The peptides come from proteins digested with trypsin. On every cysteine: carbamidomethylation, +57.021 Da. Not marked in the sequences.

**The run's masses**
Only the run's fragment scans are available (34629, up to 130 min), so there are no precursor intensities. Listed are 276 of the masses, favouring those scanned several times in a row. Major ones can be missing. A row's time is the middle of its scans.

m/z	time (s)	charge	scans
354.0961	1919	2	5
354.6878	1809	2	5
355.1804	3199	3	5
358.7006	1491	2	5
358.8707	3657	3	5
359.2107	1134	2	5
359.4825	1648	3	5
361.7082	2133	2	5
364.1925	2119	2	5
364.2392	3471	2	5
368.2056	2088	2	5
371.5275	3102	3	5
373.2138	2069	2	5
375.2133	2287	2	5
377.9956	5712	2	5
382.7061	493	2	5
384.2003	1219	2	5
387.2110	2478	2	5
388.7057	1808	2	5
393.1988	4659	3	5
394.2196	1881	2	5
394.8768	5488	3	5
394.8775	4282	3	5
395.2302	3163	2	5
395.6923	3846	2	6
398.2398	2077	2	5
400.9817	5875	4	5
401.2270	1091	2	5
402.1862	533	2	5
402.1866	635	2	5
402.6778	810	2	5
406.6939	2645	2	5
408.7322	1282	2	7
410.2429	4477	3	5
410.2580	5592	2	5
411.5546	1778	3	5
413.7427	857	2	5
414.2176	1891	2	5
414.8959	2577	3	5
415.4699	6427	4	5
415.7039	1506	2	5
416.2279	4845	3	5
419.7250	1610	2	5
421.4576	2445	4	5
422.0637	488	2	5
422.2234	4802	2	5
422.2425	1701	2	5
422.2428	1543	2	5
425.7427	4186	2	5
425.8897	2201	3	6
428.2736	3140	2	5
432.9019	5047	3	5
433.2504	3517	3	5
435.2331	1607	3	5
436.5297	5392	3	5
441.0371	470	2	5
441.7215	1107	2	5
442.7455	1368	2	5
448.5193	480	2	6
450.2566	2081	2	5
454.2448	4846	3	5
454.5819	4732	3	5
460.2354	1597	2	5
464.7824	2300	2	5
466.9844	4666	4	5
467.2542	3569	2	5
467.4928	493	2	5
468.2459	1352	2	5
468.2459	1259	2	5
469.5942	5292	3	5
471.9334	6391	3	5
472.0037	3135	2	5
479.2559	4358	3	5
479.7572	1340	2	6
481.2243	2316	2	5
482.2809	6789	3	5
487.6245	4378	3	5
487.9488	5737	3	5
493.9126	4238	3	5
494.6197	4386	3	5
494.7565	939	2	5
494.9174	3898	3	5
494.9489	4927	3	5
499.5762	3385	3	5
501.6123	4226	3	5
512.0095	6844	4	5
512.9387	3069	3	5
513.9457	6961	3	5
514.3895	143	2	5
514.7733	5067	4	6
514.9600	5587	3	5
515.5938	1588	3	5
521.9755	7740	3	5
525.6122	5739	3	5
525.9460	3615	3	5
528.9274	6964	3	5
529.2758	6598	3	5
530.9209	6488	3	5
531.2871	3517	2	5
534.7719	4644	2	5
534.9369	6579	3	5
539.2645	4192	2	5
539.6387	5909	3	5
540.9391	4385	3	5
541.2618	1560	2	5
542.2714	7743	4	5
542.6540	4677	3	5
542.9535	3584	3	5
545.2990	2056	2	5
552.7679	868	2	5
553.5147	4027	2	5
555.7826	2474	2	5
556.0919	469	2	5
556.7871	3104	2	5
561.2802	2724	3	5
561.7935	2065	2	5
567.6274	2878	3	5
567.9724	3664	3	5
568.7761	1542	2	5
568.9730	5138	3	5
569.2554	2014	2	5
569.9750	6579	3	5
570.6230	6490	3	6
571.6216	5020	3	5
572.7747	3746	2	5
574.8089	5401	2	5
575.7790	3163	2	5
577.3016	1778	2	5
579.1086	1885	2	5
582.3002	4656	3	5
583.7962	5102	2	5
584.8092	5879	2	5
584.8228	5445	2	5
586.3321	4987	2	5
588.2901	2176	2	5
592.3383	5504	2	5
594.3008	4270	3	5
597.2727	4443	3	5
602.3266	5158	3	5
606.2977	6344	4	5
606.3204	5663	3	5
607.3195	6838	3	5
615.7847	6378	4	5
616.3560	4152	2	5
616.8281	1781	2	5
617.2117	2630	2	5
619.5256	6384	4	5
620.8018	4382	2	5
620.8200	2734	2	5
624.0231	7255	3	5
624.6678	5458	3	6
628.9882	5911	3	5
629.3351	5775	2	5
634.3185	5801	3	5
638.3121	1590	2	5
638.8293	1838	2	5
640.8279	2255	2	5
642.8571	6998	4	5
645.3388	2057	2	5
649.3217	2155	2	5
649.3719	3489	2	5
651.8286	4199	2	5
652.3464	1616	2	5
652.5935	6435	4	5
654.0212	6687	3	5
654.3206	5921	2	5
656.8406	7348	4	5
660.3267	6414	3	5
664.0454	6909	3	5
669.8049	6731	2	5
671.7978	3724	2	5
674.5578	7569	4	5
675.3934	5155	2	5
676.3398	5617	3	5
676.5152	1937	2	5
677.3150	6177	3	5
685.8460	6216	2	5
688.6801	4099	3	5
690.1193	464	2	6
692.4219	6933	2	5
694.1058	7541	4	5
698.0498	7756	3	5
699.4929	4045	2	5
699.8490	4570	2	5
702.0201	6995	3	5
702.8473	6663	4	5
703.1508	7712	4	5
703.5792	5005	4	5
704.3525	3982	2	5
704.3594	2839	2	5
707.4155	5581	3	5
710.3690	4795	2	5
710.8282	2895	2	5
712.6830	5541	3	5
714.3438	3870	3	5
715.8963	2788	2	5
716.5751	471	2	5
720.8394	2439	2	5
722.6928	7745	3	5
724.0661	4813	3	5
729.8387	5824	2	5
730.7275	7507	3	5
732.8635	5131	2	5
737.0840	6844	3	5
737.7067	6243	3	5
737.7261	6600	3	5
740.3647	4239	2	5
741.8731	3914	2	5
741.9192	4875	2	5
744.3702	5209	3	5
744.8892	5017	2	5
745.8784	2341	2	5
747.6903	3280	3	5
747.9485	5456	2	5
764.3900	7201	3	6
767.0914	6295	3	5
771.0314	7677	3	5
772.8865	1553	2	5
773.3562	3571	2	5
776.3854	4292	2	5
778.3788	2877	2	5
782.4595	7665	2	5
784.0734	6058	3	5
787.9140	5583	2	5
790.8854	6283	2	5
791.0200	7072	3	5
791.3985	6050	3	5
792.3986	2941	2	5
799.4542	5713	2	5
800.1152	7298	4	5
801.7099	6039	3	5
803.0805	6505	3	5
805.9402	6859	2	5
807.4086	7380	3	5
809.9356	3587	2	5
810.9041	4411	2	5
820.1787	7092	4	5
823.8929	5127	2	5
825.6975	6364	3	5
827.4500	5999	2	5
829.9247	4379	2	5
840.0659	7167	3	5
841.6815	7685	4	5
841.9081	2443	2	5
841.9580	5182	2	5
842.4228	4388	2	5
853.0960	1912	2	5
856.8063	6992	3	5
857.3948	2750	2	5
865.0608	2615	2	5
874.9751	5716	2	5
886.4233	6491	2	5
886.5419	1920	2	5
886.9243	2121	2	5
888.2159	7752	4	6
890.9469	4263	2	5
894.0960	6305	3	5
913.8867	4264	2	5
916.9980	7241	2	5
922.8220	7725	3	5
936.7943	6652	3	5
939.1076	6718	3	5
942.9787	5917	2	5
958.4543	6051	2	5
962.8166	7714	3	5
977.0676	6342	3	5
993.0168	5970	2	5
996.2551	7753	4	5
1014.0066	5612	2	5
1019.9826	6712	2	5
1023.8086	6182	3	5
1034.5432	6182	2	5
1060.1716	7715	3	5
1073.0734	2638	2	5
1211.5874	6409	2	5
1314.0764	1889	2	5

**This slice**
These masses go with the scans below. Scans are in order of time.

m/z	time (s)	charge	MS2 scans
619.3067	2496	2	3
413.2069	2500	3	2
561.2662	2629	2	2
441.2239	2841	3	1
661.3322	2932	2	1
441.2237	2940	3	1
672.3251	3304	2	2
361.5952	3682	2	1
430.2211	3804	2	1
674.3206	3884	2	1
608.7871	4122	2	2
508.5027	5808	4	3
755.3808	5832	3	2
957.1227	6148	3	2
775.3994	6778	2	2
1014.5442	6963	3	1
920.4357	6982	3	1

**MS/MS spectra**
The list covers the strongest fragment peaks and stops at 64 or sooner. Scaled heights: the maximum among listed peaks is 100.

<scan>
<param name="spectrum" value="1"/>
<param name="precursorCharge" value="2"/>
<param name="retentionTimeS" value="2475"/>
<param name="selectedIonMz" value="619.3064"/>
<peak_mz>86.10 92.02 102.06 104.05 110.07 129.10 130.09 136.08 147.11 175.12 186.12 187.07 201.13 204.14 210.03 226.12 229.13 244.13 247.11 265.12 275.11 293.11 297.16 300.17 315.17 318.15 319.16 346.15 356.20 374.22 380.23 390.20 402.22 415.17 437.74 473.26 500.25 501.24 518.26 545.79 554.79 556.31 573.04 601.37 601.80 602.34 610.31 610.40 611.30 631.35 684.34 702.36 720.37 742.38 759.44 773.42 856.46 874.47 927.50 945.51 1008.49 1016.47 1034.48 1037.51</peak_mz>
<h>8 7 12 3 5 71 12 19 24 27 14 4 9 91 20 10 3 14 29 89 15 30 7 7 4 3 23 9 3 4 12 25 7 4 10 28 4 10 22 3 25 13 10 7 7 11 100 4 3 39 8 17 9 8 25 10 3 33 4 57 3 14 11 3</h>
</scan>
First choice: EYADKLQADGK
Posterior probability: 99%
Peak identities: 147.11 (y1), 204.14 (y2), 319.16 (y3), 390.20 (y4), 518.26 (y5), 631.35 (y6), 759.44 (y7), 380.23 (y7++), 874.47 (y8), 437.74 (y8++), 945.51 (y9), 473.26 (y9++), 554.79 (y10++), 293.11 (b2), 720.37 (b6), 1034.48 (b9), 129.10 (y1-H2O), 130.09 (y1-NH3), 186.12 (y2-H2O), 500.25 (y5-H2O), 501.24 (y5-NH3), 856.46 (y8-H2O), 927.50 (y9-H2O), 545.79 (y10-H2O++), 275.11 (b2-H2O), 346.15 (b3-H2O), 702.36 (b6-H2O), 1016.47 (b9-H2O), 102.06 (a1), 265.12 (a2), 610.31 (precursor-H2O++), 187.07 (int AD), 244.13 (int DK), 315.17 (int ADK), 86.10 (imm L/I), 136.08 (imm Y)

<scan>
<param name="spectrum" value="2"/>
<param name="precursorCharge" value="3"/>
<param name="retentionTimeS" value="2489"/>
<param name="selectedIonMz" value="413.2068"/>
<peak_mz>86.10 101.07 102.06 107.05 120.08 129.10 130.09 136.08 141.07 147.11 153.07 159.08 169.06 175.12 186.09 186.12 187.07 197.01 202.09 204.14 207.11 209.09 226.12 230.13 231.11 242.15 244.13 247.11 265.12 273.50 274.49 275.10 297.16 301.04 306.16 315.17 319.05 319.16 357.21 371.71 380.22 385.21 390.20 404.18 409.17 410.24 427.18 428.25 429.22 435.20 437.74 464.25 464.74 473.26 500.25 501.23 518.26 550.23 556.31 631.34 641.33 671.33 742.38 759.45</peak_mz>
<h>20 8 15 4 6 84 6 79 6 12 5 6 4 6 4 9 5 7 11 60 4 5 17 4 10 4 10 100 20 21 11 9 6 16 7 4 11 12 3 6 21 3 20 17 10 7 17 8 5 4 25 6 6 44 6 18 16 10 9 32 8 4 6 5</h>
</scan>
The same neutral mass as scan 1, in a different charge state and at about the same time. Shared peaks include scan 1's y3, y4, y5, y6, y7, y7++, y8++ and y9++.
First choice: EYADKLQADGK
Posterior probability: 99%
Peak identities: 147.11 (y1), 204.14 (y2), 319.16 (y3), 390.20 (y4), 518.26 (y5), 631.34 (y6), 759.45 (y7), 380.22 (y7++), 437.74 (y8++), 473.26 (y9++), 129.10 (y1-H2O), 130.09 (y1-NH3), 186.12 (y2-H2O), 500.25 (y5-H2O), 501.23 (y5-NH3), 371.71 (y7-NH3++), 429.22 (y8-NH3++), 464.25 (y9-H2O++), 464.74 (y9-NH3++), 275.10 (b2-H2O), 102.06 (a1), 265.12 (a2), 159.08 (int AD-CO), 187.07 (int AD), 242.15 (int LQ), 244.13 (int DK), 315.17 (int ADK), 357.21 (int DKL), 428.25 (int ADKL), 86.10 (imm L/I), 101.07 (imm Q), 136.08 (imm Y)

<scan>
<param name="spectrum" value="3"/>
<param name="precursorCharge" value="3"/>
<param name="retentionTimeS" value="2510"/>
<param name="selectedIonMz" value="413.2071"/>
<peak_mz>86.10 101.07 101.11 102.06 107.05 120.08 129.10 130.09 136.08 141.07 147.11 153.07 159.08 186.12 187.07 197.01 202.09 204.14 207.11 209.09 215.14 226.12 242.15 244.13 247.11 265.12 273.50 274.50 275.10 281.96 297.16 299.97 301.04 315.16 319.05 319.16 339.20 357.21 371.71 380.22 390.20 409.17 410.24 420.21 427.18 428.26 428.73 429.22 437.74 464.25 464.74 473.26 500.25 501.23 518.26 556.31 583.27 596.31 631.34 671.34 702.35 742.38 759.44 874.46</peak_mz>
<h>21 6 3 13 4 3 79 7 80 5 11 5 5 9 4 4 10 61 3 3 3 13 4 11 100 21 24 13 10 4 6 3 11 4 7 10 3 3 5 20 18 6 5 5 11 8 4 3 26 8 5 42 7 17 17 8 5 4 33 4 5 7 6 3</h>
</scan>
Same precursor as scan 2 and at about the same time. Shared peaks include that scan's y3, y4, y5, y6, y7, y7++, y8++ and y9++.
First choice: EYADKLQADGK
Posterior probability: 99%
Peak identities: 147.11 (y1), 204.14 (y2), 319.16 (y3), 390.20 (y4), 518.26 (y5), 631.34 (y6), 759.44 (y7), 380.22 (y7++), 874.46 (y8), 437.74 (y8++), 473.26 (y9++), 129.10 (y1-H2O), 130.09 (y1-NH3), 186.12 (y2-H2O), 500.25 (y5-H2O), 501.23 (y5-NH3), 371.71 (y7-NH3++), 428.73 (y8-H2O++), 429.22 (y8-NH3++), 464.25 (y9-H2O++), 464.74 (y9-NH3++), 275.10 (b2-H2O), 702.35 (b6-H2O), 102.06 (a1), 265.12 (a2), 159.08 (int AD-CO), 187.07 (int AD), 242.15 (int LQ), 244.13 (int DK), 357.21 (int DKL), 86.10 (imm L/I), 101.07 (imm Q), 101.11 (imm K), 136.08 (imm Y)

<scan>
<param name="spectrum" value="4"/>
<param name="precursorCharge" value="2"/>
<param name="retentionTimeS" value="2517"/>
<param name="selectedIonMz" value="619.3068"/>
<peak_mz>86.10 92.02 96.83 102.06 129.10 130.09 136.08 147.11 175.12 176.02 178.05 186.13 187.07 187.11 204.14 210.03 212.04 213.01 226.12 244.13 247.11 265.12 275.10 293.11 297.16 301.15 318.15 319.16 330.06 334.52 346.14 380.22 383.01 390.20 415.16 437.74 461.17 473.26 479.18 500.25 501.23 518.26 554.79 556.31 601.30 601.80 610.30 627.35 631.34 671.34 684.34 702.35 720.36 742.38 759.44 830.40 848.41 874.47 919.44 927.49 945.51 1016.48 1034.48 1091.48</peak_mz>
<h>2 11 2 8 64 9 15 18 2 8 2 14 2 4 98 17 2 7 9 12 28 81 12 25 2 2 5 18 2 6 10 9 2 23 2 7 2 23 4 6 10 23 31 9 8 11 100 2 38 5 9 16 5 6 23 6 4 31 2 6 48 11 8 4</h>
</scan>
The same neutral mass as scan 3, at another charge and at about the same time. Shared peaks include that scan's y4, y5, y6, y7, y7++, y8, y8++ and y9++.
First choice: EYADKLQADGK
Posterior probability: 99%
Peak identities: 147.11 (y1), 204.14 (y2), 319.16 (y3), 390.20 (y4), 518.26 (y5), 631.34 (y6), 759.44 (y7), 380.22 (y7++), 874.47 (y8), 437.74 (y8++), 945.51 (y9), 473.26 (y9++), 554.79 (y10++), 293.11 (b2), 479.18 (b4), 720.36 (b6), 1034.48 (b9), 129.10 (y1-H2O), 130.09 (y1-NH3), 186.13 (y2-H2O), 187.11 (y2-NH3), 301.15 (y3-H2O), 500.25 (y5-H2O), 501.23 (y5-NH3), 927.49 (y9-H2O), 275.10 (b2-H2O), 346.14 (b3-H2O), 461.17 (b4-H2O), 702.35 (b6-H2O), 1016.48 (b9-H2O), 102.06 (a1), 265.12 (a2), 610.30 (precursor-H2O++), 187.07 (int AD), 244.13 (int DK), 86.10 (imm L/I), 136.08 (imm Y)

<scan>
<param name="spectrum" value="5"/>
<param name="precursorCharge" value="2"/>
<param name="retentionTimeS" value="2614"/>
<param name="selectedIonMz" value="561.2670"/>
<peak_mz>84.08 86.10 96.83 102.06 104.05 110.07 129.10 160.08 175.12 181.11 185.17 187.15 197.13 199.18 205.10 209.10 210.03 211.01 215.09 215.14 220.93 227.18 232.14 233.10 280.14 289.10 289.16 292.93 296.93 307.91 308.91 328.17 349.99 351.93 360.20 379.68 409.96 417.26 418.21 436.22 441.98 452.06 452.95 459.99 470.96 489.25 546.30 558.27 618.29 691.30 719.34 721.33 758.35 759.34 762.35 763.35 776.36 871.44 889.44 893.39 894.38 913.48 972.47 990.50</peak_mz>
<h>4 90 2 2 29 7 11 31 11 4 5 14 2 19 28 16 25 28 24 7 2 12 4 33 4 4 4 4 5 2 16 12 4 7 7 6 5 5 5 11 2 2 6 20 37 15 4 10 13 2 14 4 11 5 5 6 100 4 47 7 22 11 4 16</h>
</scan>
First choice: MTIGTEEANR
Posterior probability: 99%
Peak identities: 175.12 (y1), 289.16 (y2), 360.20 (y3), 489.25 (y4), 618.29 (y5), 719.34 (y6), 776.36 (y7), 889.44 (y8), 990.50 (y9), 233.10 (b2), 758.35 (y7-H2O), 759.34 (y7-NH3), 379.68 (y7-H2O++), 871.44 (y8-H2O), 436.22 (y8-H2O++), 972.47 (y9-H2O), 215.09 (b2-H2O), 328.17 (b3-H2O), 205.10 (a2), 187.15 (int TI-CO), 197.13 (int TI-H2O), 215.14 (int TI), 86.10 (imm L/I), 102.06 (imm E), 104.05 (imm M)

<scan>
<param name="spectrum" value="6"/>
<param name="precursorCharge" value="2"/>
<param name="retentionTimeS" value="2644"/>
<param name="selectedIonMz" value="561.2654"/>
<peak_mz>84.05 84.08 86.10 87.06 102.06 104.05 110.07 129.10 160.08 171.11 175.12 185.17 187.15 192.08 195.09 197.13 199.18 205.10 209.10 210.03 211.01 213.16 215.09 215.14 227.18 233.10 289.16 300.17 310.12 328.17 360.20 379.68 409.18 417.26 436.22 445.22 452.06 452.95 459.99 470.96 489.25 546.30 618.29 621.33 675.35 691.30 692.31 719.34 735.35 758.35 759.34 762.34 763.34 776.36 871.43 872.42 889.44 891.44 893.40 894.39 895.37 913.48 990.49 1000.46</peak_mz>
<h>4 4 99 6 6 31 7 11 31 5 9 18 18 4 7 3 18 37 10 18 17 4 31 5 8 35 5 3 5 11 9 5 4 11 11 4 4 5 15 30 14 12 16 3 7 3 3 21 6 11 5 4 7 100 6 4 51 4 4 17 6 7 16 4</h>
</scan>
The same precursor as scan 5. Shared peaks include scan 5's y2, y3, y4, y5, y6, y7, y8 and y9.
First choice: MTIGTEEANR
Posterior probability: 99%
Peak identities: 175.12 (y1), 289.16 (y2), 360.20 (y3), 489.25 (y4), 618.29 (y5), 719.34 (y6), 776.36 (y7), 889.44 (y8), 445.22 (y8++), 990.49 (y9), 233.10 (b2), 762.34 (b7), 758.35 (y7-H2O), 379.68 (y7-H2O++), 871.43 (y8-H2O), 872.42 (y8-NH3), 436.22 (y8-H2O++), 215.09 (b2-H2O), 328.17 (b3-H2O), 205.10 (a2), 171.11 (int IG), 187.15 (int TI-CO), 197.13 (int TI-H2O), 215.14 (int TI), 84.05 (imm E-H2O), 86.10 (imm L/I), 87.06 (imm N), 102.06 (imm E), 104.05 (imm M)

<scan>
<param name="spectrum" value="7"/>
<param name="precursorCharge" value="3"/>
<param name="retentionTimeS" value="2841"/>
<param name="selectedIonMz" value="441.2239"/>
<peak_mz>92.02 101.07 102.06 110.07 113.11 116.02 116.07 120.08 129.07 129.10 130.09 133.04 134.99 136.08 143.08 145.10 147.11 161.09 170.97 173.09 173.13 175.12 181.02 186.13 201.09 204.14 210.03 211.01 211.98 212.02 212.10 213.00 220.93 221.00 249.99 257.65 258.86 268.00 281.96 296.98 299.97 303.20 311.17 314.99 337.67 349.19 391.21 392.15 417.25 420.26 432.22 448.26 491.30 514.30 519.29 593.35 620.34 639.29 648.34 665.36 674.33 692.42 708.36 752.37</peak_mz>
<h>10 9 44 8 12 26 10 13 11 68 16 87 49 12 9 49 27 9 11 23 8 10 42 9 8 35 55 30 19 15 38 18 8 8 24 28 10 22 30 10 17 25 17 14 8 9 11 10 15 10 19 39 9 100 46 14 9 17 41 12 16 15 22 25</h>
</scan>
First choice: KGYVAECPNVGK
Posterior probability: 99%
Peak identities: 147.11 (y1), 204.14 (y2), 303.20 (y3), 417.25 (y4), 514.30 (y5), 257.65 (y5++), 674.33 (y6), 337.67 (y6++), 186.13 (b2), 349.19 (b3), 448.26 (b4), 519.29 (b5), 648.34 (b6), 129.10 (y1-H2O), 130.09 (y1-NH3), 420.26 (a4), 491.30 (a5), 620.34 (a6), 311.17 (int PNV), 102.06 (imm E), 133.04 (imm C(cam)), 136.08 (imm Y)

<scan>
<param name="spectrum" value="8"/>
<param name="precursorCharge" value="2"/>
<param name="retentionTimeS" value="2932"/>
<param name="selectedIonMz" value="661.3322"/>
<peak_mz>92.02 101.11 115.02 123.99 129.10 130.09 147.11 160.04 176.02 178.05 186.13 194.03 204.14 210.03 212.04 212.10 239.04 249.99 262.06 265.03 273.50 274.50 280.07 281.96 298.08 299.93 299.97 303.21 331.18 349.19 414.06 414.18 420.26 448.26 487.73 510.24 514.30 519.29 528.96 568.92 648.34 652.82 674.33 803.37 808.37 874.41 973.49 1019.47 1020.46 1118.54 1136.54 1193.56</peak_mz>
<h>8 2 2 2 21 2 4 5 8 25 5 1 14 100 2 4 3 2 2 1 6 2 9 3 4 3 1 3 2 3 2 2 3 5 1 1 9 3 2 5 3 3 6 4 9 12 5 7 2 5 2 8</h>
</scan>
The same neutral mass as scan 7, in a different charge state, but 2 min later. Recurring here: scan 7's b4, b5, b6, y1, y2, y3, y5 and y6.
First choice: KGYVAECPNVGK
Posterior probability: 99%
Peak identities: 147.11 (y1), 204.14 (y2), 303.21 (y3), 514.30 (y5), 674.33 (y6), 803.37 (y7), 874.41 (y8), 973.49 (y9), 1136.54 (y10), 1193.56 (y11), 186.13 (b2), 349.19 (b3), 448.26 (b4), 519.29 (b5), 648.34 (b6), 808.37 (b7), 1019.47 (b9), 510.24 (b9++), 1118.54 (b10), 129.10 (y1-H2O), 130.09 (y1-NH3), 331.18 (b3-H2O), 101.11 (a1), 420.26 (a4), 652.82 (precursor-NH3++)

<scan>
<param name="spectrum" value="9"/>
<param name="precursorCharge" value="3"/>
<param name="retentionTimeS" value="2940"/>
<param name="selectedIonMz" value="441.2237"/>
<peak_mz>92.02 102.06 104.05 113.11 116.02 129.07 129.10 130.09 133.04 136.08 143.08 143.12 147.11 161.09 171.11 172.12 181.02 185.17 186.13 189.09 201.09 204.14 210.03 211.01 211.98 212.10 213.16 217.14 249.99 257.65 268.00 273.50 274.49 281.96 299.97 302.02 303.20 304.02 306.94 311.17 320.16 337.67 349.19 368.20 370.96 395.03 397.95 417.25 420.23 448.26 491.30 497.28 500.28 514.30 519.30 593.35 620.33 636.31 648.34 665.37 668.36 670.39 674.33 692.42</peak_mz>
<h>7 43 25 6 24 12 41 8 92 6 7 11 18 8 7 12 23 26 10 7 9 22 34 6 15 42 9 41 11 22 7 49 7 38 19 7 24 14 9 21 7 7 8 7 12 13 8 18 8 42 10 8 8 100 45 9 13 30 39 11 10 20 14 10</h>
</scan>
Same neutral mass as scan 8, in a different charge state and at about the same time. Recurring here: that scan's b4, b5, b6, y1, y2, y3, y5 and y6.
First choice: KGYVAECPNVGK
Posterior probability: 99%
Peak identities: 147.11 (y1), 204.14 (y2), 303.20 (y3), 417.25 (y4), 514.30 (y5), 257.65 (y5++), 674.33 (y6), 337.67 (y6++), 186.13 (b2), 349.19 (b3), 448.26 (b4), 519.30 (b5), 648.34 (b6), 129.10 (y1-H2O), 130.09 (y1-NH3), 497.28 (y5-NH3), 491.30 (a5), 311.17 (int PNV), 320.16 (int GYV), 368.20 (int PNVG), 102.06 (imm E), 133.04 (imm C(cam)), 136.08 (imm Y)

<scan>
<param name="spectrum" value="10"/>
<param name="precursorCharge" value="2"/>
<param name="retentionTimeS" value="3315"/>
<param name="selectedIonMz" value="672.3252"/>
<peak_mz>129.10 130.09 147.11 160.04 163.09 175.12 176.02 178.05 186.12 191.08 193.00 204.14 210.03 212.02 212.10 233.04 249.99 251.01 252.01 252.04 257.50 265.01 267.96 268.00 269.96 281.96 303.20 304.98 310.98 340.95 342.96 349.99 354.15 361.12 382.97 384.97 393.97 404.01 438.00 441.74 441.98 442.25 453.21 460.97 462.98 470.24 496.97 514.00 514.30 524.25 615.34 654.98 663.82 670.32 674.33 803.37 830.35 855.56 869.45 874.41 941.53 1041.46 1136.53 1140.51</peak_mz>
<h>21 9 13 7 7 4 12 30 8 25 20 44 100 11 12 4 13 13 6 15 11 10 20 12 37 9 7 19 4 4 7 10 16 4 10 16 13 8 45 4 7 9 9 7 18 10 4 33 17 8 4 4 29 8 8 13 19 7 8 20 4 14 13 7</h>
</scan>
First choice: no reliable match

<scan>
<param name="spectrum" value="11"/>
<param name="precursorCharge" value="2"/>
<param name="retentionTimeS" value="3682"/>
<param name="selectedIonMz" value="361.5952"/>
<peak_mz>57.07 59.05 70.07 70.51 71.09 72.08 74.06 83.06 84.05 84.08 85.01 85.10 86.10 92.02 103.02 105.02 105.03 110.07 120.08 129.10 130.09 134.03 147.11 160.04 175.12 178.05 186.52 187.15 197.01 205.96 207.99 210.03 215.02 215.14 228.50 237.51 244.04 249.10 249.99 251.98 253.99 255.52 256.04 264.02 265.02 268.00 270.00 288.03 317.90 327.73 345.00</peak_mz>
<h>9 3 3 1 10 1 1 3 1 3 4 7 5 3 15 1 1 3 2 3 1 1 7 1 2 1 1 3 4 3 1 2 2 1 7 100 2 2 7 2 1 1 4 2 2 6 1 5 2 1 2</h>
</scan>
First choice: no peptide assigned

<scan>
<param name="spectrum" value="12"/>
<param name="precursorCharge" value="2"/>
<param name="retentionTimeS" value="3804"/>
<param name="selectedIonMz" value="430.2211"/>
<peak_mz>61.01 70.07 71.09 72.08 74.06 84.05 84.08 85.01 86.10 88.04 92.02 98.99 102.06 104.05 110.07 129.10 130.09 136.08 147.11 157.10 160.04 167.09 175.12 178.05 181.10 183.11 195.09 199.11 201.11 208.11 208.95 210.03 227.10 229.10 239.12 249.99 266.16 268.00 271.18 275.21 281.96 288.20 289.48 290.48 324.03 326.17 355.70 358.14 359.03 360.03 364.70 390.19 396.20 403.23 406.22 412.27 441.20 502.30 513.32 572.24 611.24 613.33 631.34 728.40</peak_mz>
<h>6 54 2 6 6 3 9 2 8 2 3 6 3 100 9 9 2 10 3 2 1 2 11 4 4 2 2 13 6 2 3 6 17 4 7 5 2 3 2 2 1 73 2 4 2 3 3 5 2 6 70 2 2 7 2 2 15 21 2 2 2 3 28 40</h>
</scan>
First choice: MPEVDLR
Posterior probability: 99%
Peak identities: 175.12 (y1), 288.20 (y2), 403.23 (y3), 502.30 (y4), 631.34 (y5), 728.40 (y6), 364.70 (y6++), 229.10 (b2), 358.14 (b3), 572.24 (b5), 271.18 (y2-NH3), 613.33 (y5-H2O), 355.70 (y6-H2O++), 201.11 (a2), 199.11 (int PE-CO), 227.10 (int PE), 326.17 (int PEV), 441.20 (int PEVD), 70.07 (imm P), 72.08 (imm V), 84.05 (imm E-H2O), 86.10 (imm L/I), 88.04 (imm D), 102.06 (imm E), 104.05 (imm M)

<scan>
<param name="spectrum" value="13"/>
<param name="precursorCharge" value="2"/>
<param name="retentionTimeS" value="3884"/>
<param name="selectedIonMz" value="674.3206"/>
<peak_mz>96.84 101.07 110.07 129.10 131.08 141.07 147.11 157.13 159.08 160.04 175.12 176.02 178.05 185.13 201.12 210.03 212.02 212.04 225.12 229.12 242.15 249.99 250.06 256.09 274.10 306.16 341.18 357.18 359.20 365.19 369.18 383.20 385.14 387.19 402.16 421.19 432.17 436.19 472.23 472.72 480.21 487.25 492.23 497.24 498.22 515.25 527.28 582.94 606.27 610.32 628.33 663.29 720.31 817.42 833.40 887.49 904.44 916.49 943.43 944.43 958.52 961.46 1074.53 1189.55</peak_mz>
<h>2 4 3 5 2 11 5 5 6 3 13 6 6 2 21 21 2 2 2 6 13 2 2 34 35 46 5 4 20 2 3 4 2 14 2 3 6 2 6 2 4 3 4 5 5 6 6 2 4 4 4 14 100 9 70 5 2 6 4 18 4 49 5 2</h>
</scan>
First choice: GTDIQLGGNADMR
Posterior probability: 99%
Peak identities: 175.12 (y1), 306.16 (y2), 421.19 (y3), 492.23 (y4), 606.27 (y5), 663.29 (y6), 720.31 (y7), 833.40 (y8), 961.46 (y9), 1074.53 (y10), 159.08 (b2), 274.10 (b3), 387.19 (b4), 515.25 (b5), 628.33 (b6), 944.43 (y9-NH3), 472.23 (y9-H2O++), 472.72 (y9-NH3++), 141.07 (b2-H2O), 256.09 (b3-H2O), 369.18 (b4-H2O), 497.24 (b5-H2O), 498.22 (b5-NH3), 610.32 (b6-H2O), 131.08 (a2), 359.20 (a4), 487.25 (a5), 201.12 (int DI-CO), 229.12 (int DI), 242.15 (int IQ), 357.18 (int DIQ), 101.07 (imm Q)

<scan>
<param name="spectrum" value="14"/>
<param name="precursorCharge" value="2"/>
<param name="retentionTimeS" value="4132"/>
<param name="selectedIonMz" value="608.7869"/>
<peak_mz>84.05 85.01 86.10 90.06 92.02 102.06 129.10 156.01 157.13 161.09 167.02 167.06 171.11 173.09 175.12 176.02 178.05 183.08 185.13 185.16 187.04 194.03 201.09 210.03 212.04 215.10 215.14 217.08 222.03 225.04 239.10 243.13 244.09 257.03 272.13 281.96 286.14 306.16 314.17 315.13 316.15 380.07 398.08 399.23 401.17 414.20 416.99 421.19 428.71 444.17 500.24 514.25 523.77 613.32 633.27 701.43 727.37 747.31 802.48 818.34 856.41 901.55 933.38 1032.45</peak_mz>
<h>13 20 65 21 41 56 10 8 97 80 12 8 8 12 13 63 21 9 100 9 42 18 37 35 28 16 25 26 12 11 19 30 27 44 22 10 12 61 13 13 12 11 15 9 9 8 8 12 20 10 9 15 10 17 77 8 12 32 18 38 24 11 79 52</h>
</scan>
First choice: ALVDANPDDMR
Posterior probability: 99%
Peak identities: 175.12 (y1), 306.16 (y2), 421.19 (y3), 633.27 (y5), 747.31 (y6), 818.34 (y7), 933.38 (y8), 1032.45 (y9), 185.13 (b2), 399.23 (b4), 401.17 (y7-NH3++), 157.13 (a2), 286.14 (int VDA), 86.10 (imm L/I)

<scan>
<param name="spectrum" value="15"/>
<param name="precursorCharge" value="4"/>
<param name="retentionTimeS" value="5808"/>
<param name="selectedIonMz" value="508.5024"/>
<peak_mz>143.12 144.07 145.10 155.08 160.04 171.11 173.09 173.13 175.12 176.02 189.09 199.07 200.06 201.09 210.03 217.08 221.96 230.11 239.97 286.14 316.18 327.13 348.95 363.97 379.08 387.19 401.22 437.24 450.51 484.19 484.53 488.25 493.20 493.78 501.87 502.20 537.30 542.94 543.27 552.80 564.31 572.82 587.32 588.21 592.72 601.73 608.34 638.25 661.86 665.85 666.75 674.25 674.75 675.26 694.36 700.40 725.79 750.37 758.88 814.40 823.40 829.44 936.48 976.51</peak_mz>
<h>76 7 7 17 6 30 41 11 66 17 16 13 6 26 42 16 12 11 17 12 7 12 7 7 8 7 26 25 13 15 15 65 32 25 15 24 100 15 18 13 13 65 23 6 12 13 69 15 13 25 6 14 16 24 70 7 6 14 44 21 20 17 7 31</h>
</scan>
First choice: AVDTQEGDAASLLEHYRR
Posterior probability: 99%
Peak identities: 175.12 (y1), 316.18 (y4++), 437.24 (y6++), 493.78 (y7++), 537.30 (y8++), 572.82 (y9++), 608.34 (y10++), 665.85 (y11++), 694.36 (y12++), 758.88 (y13++), 171.11 (b2), 286.14 (b3), 387.19 (b4), 564.31 (y9-NH3++), 750.37 (y13-NH3++), 814.40 (y14-NH3++), 143.12 (a2), 189.09 (int DT-CO), 199.07 (int DT-H2O), 217.08 (int DT), 230.11 (int TQ)

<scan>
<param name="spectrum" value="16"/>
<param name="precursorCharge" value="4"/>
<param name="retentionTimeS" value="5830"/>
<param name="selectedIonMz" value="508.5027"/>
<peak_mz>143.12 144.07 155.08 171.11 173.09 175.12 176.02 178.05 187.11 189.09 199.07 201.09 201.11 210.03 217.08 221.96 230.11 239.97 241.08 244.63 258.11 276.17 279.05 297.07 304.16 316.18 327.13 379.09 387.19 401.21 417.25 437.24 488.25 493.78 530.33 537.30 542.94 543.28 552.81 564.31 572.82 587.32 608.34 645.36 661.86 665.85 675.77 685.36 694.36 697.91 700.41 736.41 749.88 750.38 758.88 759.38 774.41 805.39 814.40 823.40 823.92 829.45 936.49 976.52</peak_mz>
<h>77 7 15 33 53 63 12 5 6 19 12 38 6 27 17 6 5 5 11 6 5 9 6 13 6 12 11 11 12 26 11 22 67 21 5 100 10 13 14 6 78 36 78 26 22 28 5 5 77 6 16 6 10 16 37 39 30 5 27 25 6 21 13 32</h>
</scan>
The same precursor as scan 15 and at about the same time. Recurring here: that scan's y6++, y7++, y8++, y9++, y10++, y11++, y12++ and y13++.
First choice: AVDTQEGDAASLLEHYRR
Posterior probability: 99%
Peak identities: 175.12 (y1), 316.18 (y4++), 437.24 (y6++), 493.78 (y7++), 537.30 (y8++), 572.82 (y9++), 608.34 (y10++), 665.85 (y11++), 694.36 (y12++), 758.88 (y13++), 171.11 (b2), 387.19 (b4), 564.31 (y9-NH3++), 685.36 (y12-H2O++), 749.88 (y13-H2O++), 814.40 (y14-NH3++), 143.12 (a2), 189.09 (int DT-CO), 199.07 (int DT-H2O), 217.08 (int DT), 230.11 (int TQ), 258.11 (int QE), 750.38 (y13-H2O++ isotope), 759.38 (y13++ isotope)

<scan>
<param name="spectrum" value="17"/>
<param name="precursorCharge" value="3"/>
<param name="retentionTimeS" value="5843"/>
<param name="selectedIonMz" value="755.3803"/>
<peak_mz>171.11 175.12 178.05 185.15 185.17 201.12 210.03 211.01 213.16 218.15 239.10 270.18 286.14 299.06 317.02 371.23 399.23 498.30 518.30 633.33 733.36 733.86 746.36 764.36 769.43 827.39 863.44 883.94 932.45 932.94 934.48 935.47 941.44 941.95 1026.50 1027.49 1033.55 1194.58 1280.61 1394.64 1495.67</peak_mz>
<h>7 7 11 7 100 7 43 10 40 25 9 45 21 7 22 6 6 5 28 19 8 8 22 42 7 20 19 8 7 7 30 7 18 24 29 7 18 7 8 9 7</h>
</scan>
First choice: VIGIDLGTTNSCVAVMDGKDAK
Posterior probability: 99%
Peak identities: 218.15 (y2), 518.30 (y5), 633.33 (y6), 764.36 (y7), 863.44 (y8), 934.48 (y9), 1033.55 (y10), 1280.61 (y12), 1394.64 (y13), 1495.67 (y14), 827.39 (y16++), 883.94 (y17++), 941.44 (y18++), 1026.50 (y20++), 213.16 (b2), 270.18 (b3), 498.30 (b5), 201.12 (y2-NH3), 746.36 (y7-H2O), 932.45 (y18-H2O++), 932.94 (y18-NH3++), 185.17 (a2), 171.11 (int IG), 286.14 (int GID), 941.95 (y18++ isotope)

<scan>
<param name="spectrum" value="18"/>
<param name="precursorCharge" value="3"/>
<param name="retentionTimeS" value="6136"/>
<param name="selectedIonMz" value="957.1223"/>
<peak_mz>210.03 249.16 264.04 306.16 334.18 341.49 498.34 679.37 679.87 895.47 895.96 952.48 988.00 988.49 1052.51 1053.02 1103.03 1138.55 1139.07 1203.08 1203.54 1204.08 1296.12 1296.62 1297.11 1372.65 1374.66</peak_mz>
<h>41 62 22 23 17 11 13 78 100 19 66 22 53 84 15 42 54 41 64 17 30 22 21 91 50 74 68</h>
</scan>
First choice: LYGEEATEANGPYDPARDSTTMPLIR at M+2
Posterior probability: 90%
Peak identities: 498.34 (y4), 679.37 (y12++), 895.47 (y16++), 952.48 (y17++), 988.00 (y18++), 1052.51 (y19++), 1103.03 (y20++), 1138.55 (y21++), 1203.08 (y22++), 1296.12 (y24++), 334.18 (b3), 249.16 (a2), 679.87 (y12++ isotope), 988.49 (y18++ isotope), 1053.02 (y19++ isotope), 1296.62 (y24++ isotope)

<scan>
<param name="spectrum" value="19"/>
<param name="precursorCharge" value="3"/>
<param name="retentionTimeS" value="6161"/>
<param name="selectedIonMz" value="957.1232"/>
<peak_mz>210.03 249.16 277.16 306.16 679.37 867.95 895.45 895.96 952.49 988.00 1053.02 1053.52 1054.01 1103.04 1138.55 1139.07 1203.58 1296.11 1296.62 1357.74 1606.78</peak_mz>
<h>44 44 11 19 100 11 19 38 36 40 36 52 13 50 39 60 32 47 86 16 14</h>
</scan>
First choice: LYGEEATEANGPYDPARDSTTMPLIR at M+2
Posterior probability: 90%
Peak identities: 1357.74 (y12), 679.37 (y12++), 895.45 (y16++), 952.49 (y17++), 988.00 (y18++), 1103.04 (y20++), 1138.55 (y21++), 1296.11 (y24++), 277.16 (b2), 249.16 (a2), 895.96 (y16++ isotope), 1296.62 (y24++ isotope)

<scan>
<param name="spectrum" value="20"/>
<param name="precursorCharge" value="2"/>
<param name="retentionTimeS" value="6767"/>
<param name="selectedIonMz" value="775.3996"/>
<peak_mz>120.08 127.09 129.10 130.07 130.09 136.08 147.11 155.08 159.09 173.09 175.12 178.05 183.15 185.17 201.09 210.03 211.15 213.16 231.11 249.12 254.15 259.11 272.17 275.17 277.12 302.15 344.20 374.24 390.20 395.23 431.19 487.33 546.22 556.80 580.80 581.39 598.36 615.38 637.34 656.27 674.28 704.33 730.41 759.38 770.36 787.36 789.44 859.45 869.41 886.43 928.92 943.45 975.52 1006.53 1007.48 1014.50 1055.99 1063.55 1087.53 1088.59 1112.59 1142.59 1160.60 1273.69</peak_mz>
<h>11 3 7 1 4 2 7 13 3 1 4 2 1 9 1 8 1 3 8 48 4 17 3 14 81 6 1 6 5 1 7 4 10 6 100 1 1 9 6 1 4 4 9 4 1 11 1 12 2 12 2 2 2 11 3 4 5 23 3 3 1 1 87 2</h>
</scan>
First choice: EFIPGFEDQLVGAK
Posterior probability: 99%
Peak identities: 147.11 (y1), 275.17 (y3), 374.24 (y4), 487.33 (y5), 615.38 (y6), 730.41 (y7), 859.45 (y8), 1006.53 (y9), 1063.55 (y10), 1160.60 (y11), 580.80 (y11++), 1273.69 (y12), 637.34 (y12++), 277.12 (b2), 390.20 (b3), 129.10 (y1-H2O), 130.09 (y1-NH3), 598.36 (y6-NH3), 1142.59 (y11-H2O), 259.11 (b2-H2O), 249.12 (a2), 127.09 (int PG-CO), 155.08 (int PG), 183.15 (int IP-CO), 185.17 (int LV-CO), 211.15 (int IP), 213.16 (int LV), 302.15 (int PGF), 431.19 (int PGFE), 546.22 (int PGFED), 674.28 (int PGFEDQ), 120.08 (imm F)

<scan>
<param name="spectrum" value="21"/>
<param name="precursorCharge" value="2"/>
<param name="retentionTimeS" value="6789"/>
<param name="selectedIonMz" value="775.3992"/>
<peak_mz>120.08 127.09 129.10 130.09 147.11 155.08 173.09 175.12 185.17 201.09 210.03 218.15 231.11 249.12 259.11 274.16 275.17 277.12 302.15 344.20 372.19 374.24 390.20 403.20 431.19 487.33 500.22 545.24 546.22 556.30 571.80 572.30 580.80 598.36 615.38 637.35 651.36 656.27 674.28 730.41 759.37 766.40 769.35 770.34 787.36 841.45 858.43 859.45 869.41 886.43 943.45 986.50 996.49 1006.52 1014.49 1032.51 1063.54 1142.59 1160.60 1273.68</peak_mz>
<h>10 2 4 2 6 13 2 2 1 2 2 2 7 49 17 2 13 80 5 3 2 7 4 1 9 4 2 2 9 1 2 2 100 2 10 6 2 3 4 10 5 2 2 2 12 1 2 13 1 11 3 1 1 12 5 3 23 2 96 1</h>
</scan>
The same precursor as scan 20 and at about the same time. The peaks in common include that scan's y7, y8, y9, y10, y11, y11++, y12 and y12++.
First choice: EFIPGFEDQLVGAK
Posterior probability: 99%
Peak identities: 147.11 (y1), 218.15 (y2), 275.17 (y3), 374.24 (y4), 487.33 (y5), 615.38 (y6), 730.41 (y7), 859.45 (y8), 1006.52 (y9), 1063.54 (y10), 1160.60 (y11), 580.80 (y11++), 1273.68 (y12), 637.35 (y12++), 277.12 (b2), 390.20 (b3), 129.10 (y1-H2O), 130.09 (y1-NH3), 598.36 (y6-NH3), 841.45 (y8-H2O), 1142.59 (y11-H2O), 571.80 (y11-H2O++), 259.11 (b2-H2O), 372.19 (b3-H2O), 249.12 (a2), 127.09 (int PG-CO), 155.08 (int PG), 302.15 (int PGF), 431.19 (int PGFE), 546.22 (int PGFED), 674.28 (int PGFEDQ), 120.08 (imm F), 572.30 (y11-H2O++ isotope)

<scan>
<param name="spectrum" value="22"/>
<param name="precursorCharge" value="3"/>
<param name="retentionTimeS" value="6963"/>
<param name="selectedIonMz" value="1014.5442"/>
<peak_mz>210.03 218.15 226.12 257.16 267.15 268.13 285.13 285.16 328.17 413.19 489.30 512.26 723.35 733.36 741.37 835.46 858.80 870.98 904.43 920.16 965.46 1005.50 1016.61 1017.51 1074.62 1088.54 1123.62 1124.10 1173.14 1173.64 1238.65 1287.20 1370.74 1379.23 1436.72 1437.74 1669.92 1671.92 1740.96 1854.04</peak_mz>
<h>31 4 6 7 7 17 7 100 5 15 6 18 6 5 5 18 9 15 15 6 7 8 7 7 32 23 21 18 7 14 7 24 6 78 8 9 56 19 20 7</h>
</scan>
First choice: NAVPSPMVGTAYLAPSPDAKPFIEVGSVVK
Posterior probability: 90%
Peak identities: 489.30 (y5), 1074.62 (y10), 1669.92 (y16), 835.46 (y16++), 1740.96 (y17), 870.98 (y17++), 1854.04 (y18), 1123.62 (y22++), 1173.14 (y23++), 1287.20 (y25++), 1379.23 (y27++), 285.16 (b3), 267.15 (b3-H2O), 268.13 (b3-NH3), 257.16 (a3), 328.17 (int PMV), 413.19 (int PSPM), 512.26 (int PSPMV), 1173.64 (y23++ isotope)

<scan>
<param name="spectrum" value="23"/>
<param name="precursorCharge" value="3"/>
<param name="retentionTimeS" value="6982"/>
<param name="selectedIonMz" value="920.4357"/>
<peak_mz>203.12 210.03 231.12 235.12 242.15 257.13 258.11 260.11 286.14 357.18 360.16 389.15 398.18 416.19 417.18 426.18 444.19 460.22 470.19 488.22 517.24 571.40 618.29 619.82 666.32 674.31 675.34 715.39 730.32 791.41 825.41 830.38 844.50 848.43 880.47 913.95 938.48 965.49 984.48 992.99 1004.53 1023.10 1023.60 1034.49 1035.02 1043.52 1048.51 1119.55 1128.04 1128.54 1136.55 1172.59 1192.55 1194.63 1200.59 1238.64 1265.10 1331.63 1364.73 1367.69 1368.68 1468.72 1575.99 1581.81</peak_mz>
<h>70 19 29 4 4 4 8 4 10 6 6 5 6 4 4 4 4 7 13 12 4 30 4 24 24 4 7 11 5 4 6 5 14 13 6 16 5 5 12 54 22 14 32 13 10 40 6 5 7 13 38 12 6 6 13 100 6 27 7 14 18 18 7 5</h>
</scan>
First choice: MVEGAWTGTMNLTEPHCGTDLGLLR
Posterior probability: 99%
Peak identities: 571.40 (y5), 844.50 (y8), 1004.53 (y9), 1238.64 (y11), 619.82 (y11++), 1367.69 (y12), 1468.72 (y13), 1581.81 (y14), 791.41 (y14++), 848.43 (y15++), 913.95 (y16++), 992.99 (y18++), 1043.52 (y19++), 1136.55 (y20++), 1200.59 (y22++), 1265.10 (y23++), 231.12 (b2), 360.16 (b3), 417.18 (b4), 488.22 (b5), 674.31 (b6), 675.34 (y12-H2O++), 984.48 (y18-NH3++), 1034.49 (y19-H2O++), 1128.04 (y20-NH3++), 203.12 (a2), 460.22 (a5), 235.12 (int PH), 258.11 (int EGA), 286.14 (int VEG), 357.18 (int VEGA), 416.19 (int GAWT), 444.19 (int EGAW), 1128.54 (y20-NH3++ isotope)

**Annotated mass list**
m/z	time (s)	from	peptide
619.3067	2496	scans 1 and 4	EYADKLQADGK
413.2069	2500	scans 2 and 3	EYADKLQADGK
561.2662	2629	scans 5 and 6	MTIGTEEANR
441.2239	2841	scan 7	KGYVAECPNVGK
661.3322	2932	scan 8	KGYVAECPNVGK
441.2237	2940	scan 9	KGYVAECPNVGK
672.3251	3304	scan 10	unassigned
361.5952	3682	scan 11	unassigned
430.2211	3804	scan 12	MPEVDLR
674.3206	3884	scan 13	GTDIQLGGNADMR
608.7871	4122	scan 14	ALVDANPDDMR
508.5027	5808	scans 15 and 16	AVDTQEGDAASLLEHYRR
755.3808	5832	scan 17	VIGIDLGTTNSCVAVMDGKDAK
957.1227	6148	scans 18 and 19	LYGEEATEANGPYDPARDSTTMPLIR at M+2
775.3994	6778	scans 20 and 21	EFIPGFEDQLVGAK
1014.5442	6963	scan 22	NAVPSPMVGTAYLAPSPDAKPFIEVGSVVK
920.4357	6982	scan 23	MVEGAWTGTMNLTEPHCGTDLGLLR